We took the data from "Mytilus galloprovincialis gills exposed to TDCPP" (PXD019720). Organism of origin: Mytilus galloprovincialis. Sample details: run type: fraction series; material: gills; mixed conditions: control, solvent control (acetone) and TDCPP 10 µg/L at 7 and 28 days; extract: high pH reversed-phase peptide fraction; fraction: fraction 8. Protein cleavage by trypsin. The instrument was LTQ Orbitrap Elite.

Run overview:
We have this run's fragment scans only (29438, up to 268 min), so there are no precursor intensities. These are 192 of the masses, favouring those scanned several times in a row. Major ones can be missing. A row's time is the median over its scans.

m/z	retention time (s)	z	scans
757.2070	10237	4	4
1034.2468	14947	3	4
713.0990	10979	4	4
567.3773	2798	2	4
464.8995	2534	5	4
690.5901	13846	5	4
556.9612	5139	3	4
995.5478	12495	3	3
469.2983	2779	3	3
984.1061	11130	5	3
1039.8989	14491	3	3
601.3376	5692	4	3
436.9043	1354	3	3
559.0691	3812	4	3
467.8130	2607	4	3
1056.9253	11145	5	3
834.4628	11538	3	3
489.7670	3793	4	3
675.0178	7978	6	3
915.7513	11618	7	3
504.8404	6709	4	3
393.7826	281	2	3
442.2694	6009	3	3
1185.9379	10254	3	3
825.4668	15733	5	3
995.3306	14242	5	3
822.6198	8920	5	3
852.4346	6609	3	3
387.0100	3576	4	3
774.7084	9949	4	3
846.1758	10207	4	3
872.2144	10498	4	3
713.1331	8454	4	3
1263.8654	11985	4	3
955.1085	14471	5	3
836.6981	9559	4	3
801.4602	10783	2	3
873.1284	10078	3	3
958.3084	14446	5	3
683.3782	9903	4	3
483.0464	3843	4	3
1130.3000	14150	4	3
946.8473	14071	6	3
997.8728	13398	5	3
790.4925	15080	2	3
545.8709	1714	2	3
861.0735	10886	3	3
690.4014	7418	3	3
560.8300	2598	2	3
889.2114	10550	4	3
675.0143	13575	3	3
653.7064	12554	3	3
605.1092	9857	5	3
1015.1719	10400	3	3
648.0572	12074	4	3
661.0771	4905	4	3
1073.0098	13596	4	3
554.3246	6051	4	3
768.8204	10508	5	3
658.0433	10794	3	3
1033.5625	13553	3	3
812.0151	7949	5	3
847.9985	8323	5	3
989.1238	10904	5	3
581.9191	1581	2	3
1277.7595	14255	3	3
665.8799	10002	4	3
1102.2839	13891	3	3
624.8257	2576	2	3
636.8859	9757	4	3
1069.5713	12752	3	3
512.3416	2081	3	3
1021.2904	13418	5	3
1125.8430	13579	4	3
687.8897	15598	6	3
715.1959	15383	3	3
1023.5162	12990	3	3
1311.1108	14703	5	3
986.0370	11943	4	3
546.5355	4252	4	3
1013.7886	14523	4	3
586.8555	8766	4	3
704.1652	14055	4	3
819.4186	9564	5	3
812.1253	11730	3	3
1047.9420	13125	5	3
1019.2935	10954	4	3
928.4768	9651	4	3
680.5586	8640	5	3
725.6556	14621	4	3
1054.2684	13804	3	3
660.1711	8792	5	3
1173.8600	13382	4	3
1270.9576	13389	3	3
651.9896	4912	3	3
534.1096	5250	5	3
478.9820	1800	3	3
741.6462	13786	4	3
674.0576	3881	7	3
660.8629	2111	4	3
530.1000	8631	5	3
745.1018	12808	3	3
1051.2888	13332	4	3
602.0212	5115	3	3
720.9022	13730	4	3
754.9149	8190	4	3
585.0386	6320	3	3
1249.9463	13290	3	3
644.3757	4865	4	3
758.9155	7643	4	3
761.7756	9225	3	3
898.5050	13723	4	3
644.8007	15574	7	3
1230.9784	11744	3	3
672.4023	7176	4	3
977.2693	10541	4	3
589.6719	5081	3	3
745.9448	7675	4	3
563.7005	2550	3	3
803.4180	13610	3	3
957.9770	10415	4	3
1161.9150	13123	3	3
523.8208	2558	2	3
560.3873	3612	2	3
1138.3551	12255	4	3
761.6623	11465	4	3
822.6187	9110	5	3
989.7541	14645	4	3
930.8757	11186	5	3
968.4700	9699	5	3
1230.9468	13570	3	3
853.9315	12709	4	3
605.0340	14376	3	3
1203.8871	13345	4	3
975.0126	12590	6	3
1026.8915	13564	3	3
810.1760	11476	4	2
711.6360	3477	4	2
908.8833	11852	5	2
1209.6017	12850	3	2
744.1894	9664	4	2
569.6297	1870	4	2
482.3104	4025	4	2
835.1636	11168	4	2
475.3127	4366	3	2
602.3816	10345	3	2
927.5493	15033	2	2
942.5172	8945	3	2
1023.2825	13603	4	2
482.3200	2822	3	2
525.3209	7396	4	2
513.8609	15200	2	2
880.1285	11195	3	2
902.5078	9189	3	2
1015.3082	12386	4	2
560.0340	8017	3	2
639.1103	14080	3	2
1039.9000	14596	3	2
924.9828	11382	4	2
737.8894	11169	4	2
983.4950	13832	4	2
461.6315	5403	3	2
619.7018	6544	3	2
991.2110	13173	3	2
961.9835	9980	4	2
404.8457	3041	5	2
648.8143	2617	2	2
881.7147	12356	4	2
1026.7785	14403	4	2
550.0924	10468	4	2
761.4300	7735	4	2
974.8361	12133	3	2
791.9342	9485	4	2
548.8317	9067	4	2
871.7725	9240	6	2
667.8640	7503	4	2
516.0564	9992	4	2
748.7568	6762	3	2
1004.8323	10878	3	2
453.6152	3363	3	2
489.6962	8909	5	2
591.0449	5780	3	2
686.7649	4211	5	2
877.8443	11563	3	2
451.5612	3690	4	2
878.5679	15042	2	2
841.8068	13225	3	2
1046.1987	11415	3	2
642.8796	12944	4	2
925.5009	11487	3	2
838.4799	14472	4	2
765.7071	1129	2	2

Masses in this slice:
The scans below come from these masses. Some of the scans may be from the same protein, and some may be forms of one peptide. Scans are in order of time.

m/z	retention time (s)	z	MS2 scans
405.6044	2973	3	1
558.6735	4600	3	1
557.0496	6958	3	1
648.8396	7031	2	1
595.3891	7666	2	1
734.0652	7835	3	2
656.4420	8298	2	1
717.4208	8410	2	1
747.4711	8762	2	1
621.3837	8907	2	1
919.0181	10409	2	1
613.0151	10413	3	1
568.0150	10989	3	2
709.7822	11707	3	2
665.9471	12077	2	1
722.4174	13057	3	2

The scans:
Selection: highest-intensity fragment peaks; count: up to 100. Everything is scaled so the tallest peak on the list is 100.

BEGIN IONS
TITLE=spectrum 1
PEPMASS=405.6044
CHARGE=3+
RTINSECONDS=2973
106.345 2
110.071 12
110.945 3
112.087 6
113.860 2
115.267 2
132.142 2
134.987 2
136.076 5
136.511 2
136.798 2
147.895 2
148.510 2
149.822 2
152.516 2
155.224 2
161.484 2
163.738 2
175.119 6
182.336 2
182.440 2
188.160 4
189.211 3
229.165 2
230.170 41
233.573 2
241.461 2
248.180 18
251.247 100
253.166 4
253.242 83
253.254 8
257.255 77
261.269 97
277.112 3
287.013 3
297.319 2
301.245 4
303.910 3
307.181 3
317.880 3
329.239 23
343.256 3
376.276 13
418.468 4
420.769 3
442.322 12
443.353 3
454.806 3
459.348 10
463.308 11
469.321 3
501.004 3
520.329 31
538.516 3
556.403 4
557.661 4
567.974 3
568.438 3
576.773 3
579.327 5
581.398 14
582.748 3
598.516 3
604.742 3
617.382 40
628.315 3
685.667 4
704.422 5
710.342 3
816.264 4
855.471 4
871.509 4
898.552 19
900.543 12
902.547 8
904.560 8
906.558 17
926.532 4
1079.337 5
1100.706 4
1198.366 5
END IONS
Candidates: {"[+229.1629]-VIRPGSK[+229.1629]": "high"}
Peak identities: 230.170 [cleaved tag], 617.382 [y4], 520.329 [y3], 329.239 [b1], 581.398 [b3-NH3], 376.276 [y1], 442.322 [b2], 463.308 [y2], 112.087 [imm. R-NH3], 301.245 [a1]

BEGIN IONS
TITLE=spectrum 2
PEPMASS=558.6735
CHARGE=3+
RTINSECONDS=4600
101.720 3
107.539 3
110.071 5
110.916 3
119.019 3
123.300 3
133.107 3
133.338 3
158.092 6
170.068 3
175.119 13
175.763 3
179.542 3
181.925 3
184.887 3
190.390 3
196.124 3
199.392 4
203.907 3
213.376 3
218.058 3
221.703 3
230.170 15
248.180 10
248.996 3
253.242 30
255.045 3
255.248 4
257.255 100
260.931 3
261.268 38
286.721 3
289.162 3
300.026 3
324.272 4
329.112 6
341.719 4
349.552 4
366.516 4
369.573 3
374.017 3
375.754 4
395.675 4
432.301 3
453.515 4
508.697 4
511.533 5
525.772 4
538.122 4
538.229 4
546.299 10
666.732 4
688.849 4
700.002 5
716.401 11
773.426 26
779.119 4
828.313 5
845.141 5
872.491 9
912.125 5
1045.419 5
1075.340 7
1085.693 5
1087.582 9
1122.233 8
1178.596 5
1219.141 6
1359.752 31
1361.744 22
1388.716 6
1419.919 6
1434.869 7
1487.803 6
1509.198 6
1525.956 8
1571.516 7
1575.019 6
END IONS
Candidates: {"[+229.1629]-K[+229.1629]TNVGGIGSIGGR": "high"}
Peak identities: 773.426 [y9], 230.170 [cleaved tag], 175.119 [y1], 716.401 [y8], 546.299 [y6], 1087.582 [y12], 872.491 [y10], 158.092 [y1-NH3], 289.162 [y3]

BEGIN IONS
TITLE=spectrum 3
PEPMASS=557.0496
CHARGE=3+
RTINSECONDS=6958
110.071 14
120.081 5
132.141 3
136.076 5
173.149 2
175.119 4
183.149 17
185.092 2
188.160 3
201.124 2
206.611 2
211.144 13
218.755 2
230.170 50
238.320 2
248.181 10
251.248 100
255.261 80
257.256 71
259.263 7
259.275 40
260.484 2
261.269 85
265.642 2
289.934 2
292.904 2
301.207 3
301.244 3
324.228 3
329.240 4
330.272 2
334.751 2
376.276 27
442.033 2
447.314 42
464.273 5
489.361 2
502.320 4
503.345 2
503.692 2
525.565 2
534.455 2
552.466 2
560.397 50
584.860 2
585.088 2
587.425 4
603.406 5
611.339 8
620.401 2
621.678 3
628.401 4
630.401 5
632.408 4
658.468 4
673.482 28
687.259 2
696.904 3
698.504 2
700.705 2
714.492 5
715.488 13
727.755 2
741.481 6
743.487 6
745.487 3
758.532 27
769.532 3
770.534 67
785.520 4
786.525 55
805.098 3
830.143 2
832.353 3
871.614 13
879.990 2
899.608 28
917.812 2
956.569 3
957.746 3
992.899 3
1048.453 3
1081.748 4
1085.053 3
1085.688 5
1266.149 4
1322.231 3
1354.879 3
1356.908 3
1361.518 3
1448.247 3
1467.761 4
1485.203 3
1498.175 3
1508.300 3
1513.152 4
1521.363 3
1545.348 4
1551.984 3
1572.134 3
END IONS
Candidates: {"[+229.1629]-K[+229.1629]AGAIPLLAK[+229.1629]": "very high"}
Peak identities: 770.534 [y5], 786.525 [b4], 230.170 [cleaved tag], 560.397 [y3], 447.314 [y2], 673.482 [y4], 899.608 [b5], 758.532 [a4], 376.276 [y1], 715.488 [b3], 871.614 [a5], 603.406 [b8-NH3²⁺], 587.425 [b1], 658.468 [b2], 324.228 [internal IPL]

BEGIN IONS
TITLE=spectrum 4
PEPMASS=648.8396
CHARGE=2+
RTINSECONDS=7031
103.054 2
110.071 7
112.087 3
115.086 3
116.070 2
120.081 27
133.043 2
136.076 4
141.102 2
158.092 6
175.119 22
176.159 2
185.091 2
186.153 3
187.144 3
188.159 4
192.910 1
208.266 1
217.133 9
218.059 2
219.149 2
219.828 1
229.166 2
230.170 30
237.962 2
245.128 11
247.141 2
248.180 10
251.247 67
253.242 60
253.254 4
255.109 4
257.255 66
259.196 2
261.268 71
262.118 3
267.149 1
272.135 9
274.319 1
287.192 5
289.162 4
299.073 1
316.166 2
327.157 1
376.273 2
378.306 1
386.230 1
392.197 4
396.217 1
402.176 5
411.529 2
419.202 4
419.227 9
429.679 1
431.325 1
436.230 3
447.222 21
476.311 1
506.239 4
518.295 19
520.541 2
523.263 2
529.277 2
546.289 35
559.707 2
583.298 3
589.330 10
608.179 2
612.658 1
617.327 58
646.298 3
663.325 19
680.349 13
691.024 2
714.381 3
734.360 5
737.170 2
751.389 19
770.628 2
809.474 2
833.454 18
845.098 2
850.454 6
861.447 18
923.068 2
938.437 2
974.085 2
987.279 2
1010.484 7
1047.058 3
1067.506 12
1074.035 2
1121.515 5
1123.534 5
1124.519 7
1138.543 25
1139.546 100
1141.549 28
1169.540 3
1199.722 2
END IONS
Candidates: {"[+229.1629]-GC[+57.0215]VAPFFNR": "very high"}
Peak identities: 617.327 [b4], 546.289 [b3], 230.170 [cleaved tag], 120.081 [imm. F], 175.119 [y1], 447.222 [b2], 518.295 [a3], 751.389 [y6], 663.325 [y5-NH3], 833.454 [a6], 861.447 [b6], 680.349 [y5], 589.330 [a4], 419.227 [a2], 272.135 [y2-NH3], 1010.484 [y8], 850.454 [y7], 158.092 [y1-NH3], 287.192 [b1], 734.360 [y6-NH3], 419.202 [y3-NH3], 392.197 [internal PFF], 289.162 [y2], 506.239 [internal PFFN], 714.381 [b5], 436.230 [y3], 112.087 [imm. R-NH3], 583.298 [y4], 316.166 [internal APF], 259.196 [a1], 133.043 [imm. C(cam)]

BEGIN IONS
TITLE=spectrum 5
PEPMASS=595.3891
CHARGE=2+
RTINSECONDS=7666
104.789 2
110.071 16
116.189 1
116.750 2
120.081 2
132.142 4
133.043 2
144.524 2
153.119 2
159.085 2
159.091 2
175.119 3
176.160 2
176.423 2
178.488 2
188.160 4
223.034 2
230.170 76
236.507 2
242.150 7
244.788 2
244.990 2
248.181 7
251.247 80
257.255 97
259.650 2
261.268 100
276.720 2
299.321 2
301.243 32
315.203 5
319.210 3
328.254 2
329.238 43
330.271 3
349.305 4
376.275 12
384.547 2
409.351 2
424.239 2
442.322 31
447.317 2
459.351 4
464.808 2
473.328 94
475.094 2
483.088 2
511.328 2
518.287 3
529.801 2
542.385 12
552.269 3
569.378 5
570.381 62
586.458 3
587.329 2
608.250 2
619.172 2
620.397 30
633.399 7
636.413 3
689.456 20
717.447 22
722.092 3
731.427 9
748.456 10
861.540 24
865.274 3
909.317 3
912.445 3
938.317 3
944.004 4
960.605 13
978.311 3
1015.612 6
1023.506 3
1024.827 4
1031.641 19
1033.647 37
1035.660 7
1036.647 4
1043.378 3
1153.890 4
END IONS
Candidates: unknown

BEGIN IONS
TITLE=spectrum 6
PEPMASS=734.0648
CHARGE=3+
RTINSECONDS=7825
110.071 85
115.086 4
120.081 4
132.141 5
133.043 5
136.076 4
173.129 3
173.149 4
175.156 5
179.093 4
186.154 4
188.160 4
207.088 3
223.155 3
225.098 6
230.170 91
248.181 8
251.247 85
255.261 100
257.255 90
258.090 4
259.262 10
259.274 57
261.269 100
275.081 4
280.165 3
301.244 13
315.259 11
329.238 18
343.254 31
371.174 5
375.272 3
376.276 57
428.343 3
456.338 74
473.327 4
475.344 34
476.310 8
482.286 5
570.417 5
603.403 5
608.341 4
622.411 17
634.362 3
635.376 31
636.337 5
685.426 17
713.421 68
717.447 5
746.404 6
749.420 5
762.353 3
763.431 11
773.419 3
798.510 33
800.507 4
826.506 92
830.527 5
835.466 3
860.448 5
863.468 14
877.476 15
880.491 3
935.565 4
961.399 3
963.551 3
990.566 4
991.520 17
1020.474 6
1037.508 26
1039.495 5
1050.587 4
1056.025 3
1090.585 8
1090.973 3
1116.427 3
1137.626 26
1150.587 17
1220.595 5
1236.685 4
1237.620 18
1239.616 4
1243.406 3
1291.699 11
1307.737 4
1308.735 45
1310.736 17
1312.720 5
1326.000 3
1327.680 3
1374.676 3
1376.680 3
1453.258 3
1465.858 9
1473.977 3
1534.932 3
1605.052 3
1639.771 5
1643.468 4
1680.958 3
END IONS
Candidates: {"[+229.1629]-LLPC[+57.0215]LHSLC[+57.0215]NQC[+57.0215]VK[+229.1629]": "very high"}
Peak identities: 826.506 [b5], 230.170 [cleaved tag], 110.071 [imm. H], 456.338 [b2], 713.421 [b4], 376.276 [y1], 475.344 [y2], 798.510 [a5], 635.376 [y3], 343.254 [b1], 1037.508 [y6], 1237.620 [y8], 1150.587 [y7], 685.426 [a4], 877.476 [y5], 763.431 [y4], 315.259 [a1], 746.404 [y4-NH3], 1020.474 [y6-NH3], 860.448 [y5-NH3], 133.043 [imm. C(cam)], 371.174 [internal LPC[+57.0215]], 1220.595 [y8-NH3], 482.286 [b6²⁺], 1050.587 [b7], 428.343 [a2], 1374.676 [y9]

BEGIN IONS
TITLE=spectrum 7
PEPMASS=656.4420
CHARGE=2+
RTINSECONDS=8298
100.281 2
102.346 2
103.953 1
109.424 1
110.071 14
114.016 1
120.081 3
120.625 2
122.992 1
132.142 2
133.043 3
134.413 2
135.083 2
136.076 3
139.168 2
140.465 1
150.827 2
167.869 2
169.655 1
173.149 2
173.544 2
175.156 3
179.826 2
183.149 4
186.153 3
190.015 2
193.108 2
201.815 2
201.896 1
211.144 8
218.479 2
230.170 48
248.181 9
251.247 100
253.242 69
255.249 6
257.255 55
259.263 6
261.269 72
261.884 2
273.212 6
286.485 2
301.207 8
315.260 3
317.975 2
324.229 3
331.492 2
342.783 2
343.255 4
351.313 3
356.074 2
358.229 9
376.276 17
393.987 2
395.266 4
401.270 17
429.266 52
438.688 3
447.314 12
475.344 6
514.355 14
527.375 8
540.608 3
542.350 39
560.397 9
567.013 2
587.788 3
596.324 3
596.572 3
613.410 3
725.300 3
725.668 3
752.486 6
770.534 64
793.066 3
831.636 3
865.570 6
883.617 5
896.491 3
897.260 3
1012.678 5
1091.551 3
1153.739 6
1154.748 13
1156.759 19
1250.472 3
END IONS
Relative to scan 3, this peptide measures about 357.26 Da lighter. The peaks in common include that scan's y1, y2, y3 and y5. Shifted by that mass: that scan's b2 to 301.207 (b1 here), b3 to 358.229 (b2 here), b4 to 429.266 (b3 here), b5 to 542.350 (b4 here).
Candidates: {"[+229.1629]-AGAIPLLAK[+229.1629]": "very high"}
Peak identities: 770.534 [y5], 429.266 [b3], 230.170 [cleaved tag], 542.350 [b4], 376.276 [y1], 401.270 [a3], 514.355 [a4], 447.314 [y2], 560.397 [y3], 358.229 [b2], 301.207 [b1], 865.570 [b7], 273.212 [a1], 752.486 [b6], 883.617 [y6], 395.266 [internal AIPL], 324.229 [internal IPL]

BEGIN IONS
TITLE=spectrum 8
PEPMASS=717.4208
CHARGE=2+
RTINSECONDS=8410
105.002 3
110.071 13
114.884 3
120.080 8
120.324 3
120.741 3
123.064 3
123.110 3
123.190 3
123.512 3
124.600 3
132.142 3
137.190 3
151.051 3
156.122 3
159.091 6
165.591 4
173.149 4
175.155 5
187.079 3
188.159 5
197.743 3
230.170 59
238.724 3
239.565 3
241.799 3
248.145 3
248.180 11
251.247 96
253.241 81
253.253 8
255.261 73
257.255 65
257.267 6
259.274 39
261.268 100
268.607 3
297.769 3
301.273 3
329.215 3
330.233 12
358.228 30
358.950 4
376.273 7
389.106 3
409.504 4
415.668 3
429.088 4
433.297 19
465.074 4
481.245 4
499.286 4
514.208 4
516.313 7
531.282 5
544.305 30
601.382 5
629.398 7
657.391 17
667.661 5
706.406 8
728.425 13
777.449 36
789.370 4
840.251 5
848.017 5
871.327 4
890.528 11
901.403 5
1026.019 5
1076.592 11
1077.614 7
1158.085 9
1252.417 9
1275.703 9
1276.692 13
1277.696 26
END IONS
Candidates: {"[+229.1629]-QWIAC[+57.0215]LGK[+229.1629]": "very high"}
Peak identities: 230.170 [cleaved tag], 777.449 [y5], 544.305 [b2], 358.228 [b1], 433.297 [y2], 657.391 [b3], 728.425 [b4], 330.233 [a1], 1076.592 [y7], 890.528 [y6], 706.406 [y4], 629.398 [a3], 516.313 [a2], 376.273 [y1], 159.091 [imm. W]

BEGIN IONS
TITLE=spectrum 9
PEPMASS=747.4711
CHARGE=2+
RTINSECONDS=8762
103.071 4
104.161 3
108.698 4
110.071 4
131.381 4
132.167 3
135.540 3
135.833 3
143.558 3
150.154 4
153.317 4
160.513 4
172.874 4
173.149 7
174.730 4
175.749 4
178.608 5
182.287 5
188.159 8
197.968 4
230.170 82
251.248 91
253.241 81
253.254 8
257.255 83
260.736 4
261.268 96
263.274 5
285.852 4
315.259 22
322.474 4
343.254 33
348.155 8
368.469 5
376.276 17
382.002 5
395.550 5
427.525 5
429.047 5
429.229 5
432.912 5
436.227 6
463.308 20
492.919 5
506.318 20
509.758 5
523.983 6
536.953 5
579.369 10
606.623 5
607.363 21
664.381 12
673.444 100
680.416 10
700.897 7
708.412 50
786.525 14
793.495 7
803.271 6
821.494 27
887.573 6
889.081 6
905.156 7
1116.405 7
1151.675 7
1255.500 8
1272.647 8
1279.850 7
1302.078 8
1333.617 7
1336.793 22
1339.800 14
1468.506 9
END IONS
Candidates: {"[+229.1629]-LYTTLPLSK[+229.1629]": "very high"}
Peak identities: 673.444 [y4], 230.170 [cleaved tag], 708.412 [b4], 343.254 [b1], 821.494 [b5], 315.259 [a1], 607.363 [b3], 506.318 [b2], 463.308 [y2], 376.276 [y1], 786.525 [y5], 680.416 [a4], 579.369 [a3], 1151.675 [y8], 793.495 [a5], 887.573 [y6]

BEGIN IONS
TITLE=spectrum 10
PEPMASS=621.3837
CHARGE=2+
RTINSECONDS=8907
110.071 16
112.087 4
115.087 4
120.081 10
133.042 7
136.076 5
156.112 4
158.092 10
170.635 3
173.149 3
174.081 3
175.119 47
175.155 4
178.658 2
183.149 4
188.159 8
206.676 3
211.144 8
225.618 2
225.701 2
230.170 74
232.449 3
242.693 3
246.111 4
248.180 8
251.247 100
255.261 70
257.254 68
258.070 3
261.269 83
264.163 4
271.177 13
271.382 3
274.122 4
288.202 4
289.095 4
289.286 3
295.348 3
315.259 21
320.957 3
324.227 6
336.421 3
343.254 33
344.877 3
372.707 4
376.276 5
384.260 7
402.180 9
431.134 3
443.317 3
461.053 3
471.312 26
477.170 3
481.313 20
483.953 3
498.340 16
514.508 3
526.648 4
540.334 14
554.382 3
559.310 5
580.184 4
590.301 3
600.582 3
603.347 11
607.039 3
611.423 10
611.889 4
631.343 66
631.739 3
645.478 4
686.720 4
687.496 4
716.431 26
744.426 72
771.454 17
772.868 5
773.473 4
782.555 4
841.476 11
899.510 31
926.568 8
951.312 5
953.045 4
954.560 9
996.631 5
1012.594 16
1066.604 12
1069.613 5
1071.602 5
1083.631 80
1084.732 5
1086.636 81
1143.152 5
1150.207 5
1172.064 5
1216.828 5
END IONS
Candidates: {"[+229.1629]-LQC[+57.0215]LPLLR": "very high"}
Peak identities: 230.170 [cleaved tag], 744.426 [b4], 631.343 [b3], 175.119 [y1], 343.254 [b1], 899.510 [y7], 716.431 [a4], 471.312 [b2], 315.259 [a1], 481.313 [y4-NH3], 771.454 [y6], 498.340 [y4], 271.177 [y2-NH3], 841.476 [b5], 603.347 [a3], 158.092 [y1-NH3], 611.423 [y5], 954.560 [b6], 402.180 [internal QC[+57.0215]L], 926.568 [a6], 133.042 [imm. C(cam)], 384.260 [y3-NH3], 324.227 [internal LPL], 288.202 [y2], 112.087 [imm. R-NH3], 443.317 [a2]

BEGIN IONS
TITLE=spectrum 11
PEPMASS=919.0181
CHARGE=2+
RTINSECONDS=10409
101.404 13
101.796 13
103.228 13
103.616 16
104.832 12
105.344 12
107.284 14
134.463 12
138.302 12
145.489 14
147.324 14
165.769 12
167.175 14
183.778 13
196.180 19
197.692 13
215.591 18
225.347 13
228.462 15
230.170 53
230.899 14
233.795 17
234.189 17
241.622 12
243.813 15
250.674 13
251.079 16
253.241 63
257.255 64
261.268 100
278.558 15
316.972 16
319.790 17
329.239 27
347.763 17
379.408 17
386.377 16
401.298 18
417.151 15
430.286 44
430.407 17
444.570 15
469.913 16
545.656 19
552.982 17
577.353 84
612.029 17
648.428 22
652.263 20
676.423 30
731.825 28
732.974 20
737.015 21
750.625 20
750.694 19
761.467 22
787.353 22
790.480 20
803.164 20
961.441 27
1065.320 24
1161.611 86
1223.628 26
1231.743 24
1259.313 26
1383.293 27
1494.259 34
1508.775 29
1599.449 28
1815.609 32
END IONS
Candidates: {"[+229.1629]-VTFVPFYAGSYK[+229.1629]": "high"}
Peak identities: 1161.611 [y8], 577.353 [b3], 230.170 [cleaved tag], 430.286 [b2], 676.423 [b4], 329.239 [b1], 648.428 [a4]

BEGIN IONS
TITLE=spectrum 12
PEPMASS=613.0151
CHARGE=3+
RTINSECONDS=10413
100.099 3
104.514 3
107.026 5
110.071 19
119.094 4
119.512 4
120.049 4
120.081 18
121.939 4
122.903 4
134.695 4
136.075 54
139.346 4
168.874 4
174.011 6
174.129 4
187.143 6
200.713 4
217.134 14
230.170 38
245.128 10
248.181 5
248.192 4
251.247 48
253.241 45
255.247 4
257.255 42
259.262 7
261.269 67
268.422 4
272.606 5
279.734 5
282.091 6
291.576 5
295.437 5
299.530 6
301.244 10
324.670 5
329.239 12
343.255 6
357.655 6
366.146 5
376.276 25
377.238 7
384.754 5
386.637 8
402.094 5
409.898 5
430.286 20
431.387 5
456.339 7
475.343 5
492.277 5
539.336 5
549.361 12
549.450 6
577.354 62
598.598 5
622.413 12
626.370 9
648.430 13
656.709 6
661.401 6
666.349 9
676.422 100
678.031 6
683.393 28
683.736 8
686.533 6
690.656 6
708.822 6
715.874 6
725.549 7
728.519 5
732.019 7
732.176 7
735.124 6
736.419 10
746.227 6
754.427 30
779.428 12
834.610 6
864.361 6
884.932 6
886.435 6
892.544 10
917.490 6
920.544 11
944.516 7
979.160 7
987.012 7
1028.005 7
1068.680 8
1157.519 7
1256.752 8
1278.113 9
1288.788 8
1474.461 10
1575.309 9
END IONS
Same neutral mass as scan 11, at another charge and at about the same time. Recurring here: scan 11's b1, b2, b3 and b4.
Candidates: {"[+229.1629]-VTFVPFYAGSYK[+229.1629]": "very high"}
Peak identities: 676.422 [b4], 577.354 [b3], 136.075 [imm. Y], 230.170 [cleaved tag], 754.427 [y5], 683.393 [y4], 376.276 [y1], 430.286 [b2], 120.081 [imm. F], 648.430 [a4], 329.239 [b1], 549.361 [a3], 920.544 [b6], 892.544 [a6], 736.419 [y5-H2O], 301.244 [a1], 626.370 [y3], 917.490 [y6], 539.336 [y2]

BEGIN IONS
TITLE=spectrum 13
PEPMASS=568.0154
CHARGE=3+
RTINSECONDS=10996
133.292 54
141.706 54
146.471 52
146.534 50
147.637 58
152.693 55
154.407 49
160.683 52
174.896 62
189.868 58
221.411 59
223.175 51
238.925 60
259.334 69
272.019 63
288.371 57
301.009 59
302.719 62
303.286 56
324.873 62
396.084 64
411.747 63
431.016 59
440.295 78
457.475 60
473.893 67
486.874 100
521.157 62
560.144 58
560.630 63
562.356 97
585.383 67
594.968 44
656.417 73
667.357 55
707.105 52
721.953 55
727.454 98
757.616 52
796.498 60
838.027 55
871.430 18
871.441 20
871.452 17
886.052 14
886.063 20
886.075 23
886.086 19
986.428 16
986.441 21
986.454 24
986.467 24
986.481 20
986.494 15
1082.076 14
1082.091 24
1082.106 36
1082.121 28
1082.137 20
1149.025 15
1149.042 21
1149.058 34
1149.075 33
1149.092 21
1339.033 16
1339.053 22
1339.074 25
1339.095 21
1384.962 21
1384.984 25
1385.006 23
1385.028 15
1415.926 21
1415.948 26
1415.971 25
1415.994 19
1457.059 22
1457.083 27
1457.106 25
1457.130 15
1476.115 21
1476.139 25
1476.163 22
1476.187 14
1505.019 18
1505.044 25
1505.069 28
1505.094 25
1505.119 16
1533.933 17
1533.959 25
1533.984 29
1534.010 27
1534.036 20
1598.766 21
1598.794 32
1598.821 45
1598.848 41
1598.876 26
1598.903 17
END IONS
Candidates: {"[+229.1629]-ELLAAATGAIWK[+229.1629]": "high"}
Peak identities: 727.454 [b5], 562.356 [y2], 656.417 [b4], 585.383 [b3]

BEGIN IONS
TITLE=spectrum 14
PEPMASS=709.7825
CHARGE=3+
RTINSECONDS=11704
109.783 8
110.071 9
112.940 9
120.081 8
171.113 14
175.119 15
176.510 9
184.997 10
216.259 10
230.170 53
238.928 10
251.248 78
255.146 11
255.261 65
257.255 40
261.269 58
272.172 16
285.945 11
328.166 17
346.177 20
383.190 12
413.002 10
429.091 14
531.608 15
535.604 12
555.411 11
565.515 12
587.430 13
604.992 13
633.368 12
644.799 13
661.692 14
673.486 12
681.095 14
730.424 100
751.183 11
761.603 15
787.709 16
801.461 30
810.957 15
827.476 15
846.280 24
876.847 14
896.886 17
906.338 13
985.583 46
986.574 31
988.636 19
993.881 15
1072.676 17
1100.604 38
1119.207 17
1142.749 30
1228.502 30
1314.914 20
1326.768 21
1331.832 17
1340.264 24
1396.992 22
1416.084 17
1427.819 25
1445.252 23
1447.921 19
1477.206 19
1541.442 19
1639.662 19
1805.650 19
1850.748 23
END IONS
Candidates: {"[+229.1629]-K[+229.1629]LTILDALAPTFIPR": "very high"}
Peak identities: 730.424 [y6], 230.170 [cleaved tag], 985.583 [y9], 1100.604 [y10], 1142.749 [b6], 801.461 [y7], 1427.819 [y13], 1326.768 [y12], 346.177 [internal PTF], 328.166 [internal PTF-H2O], 272.172 [y2], 175.119 [y1], 587.430 [b1], 633.368 [y5], 255.146 [y2-NH3], 120.081 [imm. F]

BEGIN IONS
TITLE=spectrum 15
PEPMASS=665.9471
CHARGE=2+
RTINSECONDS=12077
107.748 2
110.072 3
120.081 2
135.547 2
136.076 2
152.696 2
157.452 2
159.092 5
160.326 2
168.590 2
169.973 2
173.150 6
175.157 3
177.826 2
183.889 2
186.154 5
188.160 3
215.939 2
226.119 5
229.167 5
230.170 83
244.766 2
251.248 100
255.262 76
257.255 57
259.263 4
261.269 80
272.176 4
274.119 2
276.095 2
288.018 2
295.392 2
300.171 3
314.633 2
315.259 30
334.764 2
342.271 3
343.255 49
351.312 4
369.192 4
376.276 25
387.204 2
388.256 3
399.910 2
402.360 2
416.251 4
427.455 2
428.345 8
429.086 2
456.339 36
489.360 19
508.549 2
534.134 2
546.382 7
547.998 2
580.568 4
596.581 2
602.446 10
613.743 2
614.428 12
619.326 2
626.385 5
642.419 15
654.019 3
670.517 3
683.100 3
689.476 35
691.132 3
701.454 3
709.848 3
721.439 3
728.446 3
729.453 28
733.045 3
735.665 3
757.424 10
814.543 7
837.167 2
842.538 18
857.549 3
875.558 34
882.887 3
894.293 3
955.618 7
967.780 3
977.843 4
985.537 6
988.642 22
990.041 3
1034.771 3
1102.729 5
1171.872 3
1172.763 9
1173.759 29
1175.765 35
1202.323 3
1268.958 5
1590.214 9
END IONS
Candidates: {"[+229.1629]-LLWSLLK[+229.1629]": "very high"}
Peak identities: 230.170 [cleaved tag], 343.255 [b1], 456.339 [b2], 689.476 [y4], 875.558 [y5], 315.259 [a1], 729.453 [b4], 376.276 [y1], 988.642 [y6], 489.360 [y2], 842.538 [b5], 642.419 [b3], 614.428 [a3], 602.446 [y3], 428.345 [a2], 955.618 [b6], 814.543 [a5], 159.092 [imm. W], 369.192 [internal LWS-H2O], 857.549 [y5-H2O], 701.454 [a4], 387.204 [internal LWS]

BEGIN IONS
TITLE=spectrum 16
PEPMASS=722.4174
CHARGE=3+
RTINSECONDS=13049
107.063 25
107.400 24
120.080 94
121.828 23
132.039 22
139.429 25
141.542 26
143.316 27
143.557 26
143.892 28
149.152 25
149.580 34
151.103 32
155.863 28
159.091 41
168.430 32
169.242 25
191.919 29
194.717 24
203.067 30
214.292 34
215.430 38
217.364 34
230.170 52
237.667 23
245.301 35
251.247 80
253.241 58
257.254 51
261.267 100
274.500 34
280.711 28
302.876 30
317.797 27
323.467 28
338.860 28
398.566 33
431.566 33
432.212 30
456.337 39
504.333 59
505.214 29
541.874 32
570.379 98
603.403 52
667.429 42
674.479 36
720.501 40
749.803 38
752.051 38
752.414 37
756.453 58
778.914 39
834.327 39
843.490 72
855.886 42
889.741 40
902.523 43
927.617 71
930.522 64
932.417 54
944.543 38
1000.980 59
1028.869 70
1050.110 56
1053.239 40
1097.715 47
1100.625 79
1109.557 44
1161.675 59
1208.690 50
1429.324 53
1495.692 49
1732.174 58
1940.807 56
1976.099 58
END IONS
Candidates: {"[+229.1629]-LLNWSSLGISDFVQK[+229.1629]": "very high"}
Peak identities: 570.379 [b3], 120.080 [imm. F], 1100.625 [b8], 843.490 [b5], 930.522 [b6], 504.333 [y2], 756.453 [b4], 230.170 [cleaved tag], 603.403 [y3], 902.523 [a6], 159.091 [imm. W], 456.337 [b2]

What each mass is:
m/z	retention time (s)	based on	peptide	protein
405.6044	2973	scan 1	[+229.1629]-VIRPGSK[+229.1629]	Dynein heavy chain, axonemal (A0A8B6GIW3)
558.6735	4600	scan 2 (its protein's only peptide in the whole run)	[+229.1629]-K[+229.1629]TNVGGIGSIGGR	Uncharacterized protein (A0A8B6BT83) (rests on one peptide)
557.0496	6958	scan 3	[+229.1629]-K[+229.1629]AGAIPLLAK[+229.1629]	U-box domain-containing protein (A0A8B6HT28)
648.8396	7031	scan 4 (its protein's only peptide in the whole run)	[+229.1629]-GC[+57.0215]VAPFFNR	Hsp90 chaperone protein kinase-targeting subunit (A0A8B6E8R1) (rests on one peptide)
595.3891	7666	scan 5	unlabelled	-
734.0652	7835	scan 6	[+229.1629]-LLPC[+57.0215]LHSLC[+57.0215]NQC[+57.0215]VK[+229.1629]	a variant or close relative of Uncharacterized protein (A0A8B6ENC1)
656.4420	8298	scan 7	[+229.1629]-AGAIPLLAK[+229.1629]	U-box domain-containing protein (A0A8B6HT28)
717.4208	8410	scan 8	[+229.1629]-QWIAC[+57.0215]LGK[+229.1629]	Dynein heavy chain, axonemal (A0A8B6GIW3)
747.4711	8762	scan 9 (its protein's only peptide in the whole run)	[+229.1629]-LYTTLPLSK[+229.1629]	Eukaryotic translation initiation factor 3 subunit L (A0A8B6FQN1) (rests on one peptide)
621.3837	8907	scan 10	[+229.1629]-LQC[+57.0215]LPLLR	Leucine-rich repeat-containing protein 23 (A0A8B6G4D5)
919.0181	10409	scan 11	[+229.1629]-VTFVPFYAGSYK[+229.1629]	Uncharacterized protein (A0A8B6ENC1)
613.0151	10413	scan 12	[+229.1629]-VTFVPFYAGSYK[+229.1629]	Uncharacterized protein (A0A8B6ENC1)
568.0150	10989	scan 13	[+229.1629]-ELLAAATGAIWK[+229.1629]	U-box domain-containing protein (A0A8B6HT28)
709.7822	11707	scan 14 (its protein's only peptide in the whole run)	[+229.1629]-K[+229.1629]LTILDALAPTFIPR	VWFA domain-containing protein (A0A8B6BZC7) (rests on one peptide)
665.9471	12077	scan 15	[+229.1629]-LLWSLLK[+229.1629]	U-box domain-containing protein (A0A8B6HT28)
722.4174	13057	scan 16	[+229.1629]-LLNWSSLGISDFVQK[+229.1629]	a variant or close relative of Dynein heavy chain, axonemal (A0A8B6GIW3)

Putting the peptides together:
- Scans 1, 8 and 16: 3 peptides of Dynein heavy chain, axonemal (MGAL_10B085379, A0A8B6GIW3) or of its close relatives.
- Scans 3, 7, 13 and 15: 4 peptides of U-box domain-containing protein (MGAL_10B000890, A0A8B6HT28). These scans cover residues 651-660, 751-762 and 863-869 of its 1065 residues.
- Scans 6, 11 and 12: 2 peptides of Uncharacterized protein (MGAL_10B009204, A0A8B6ENC1) or of its close relatives.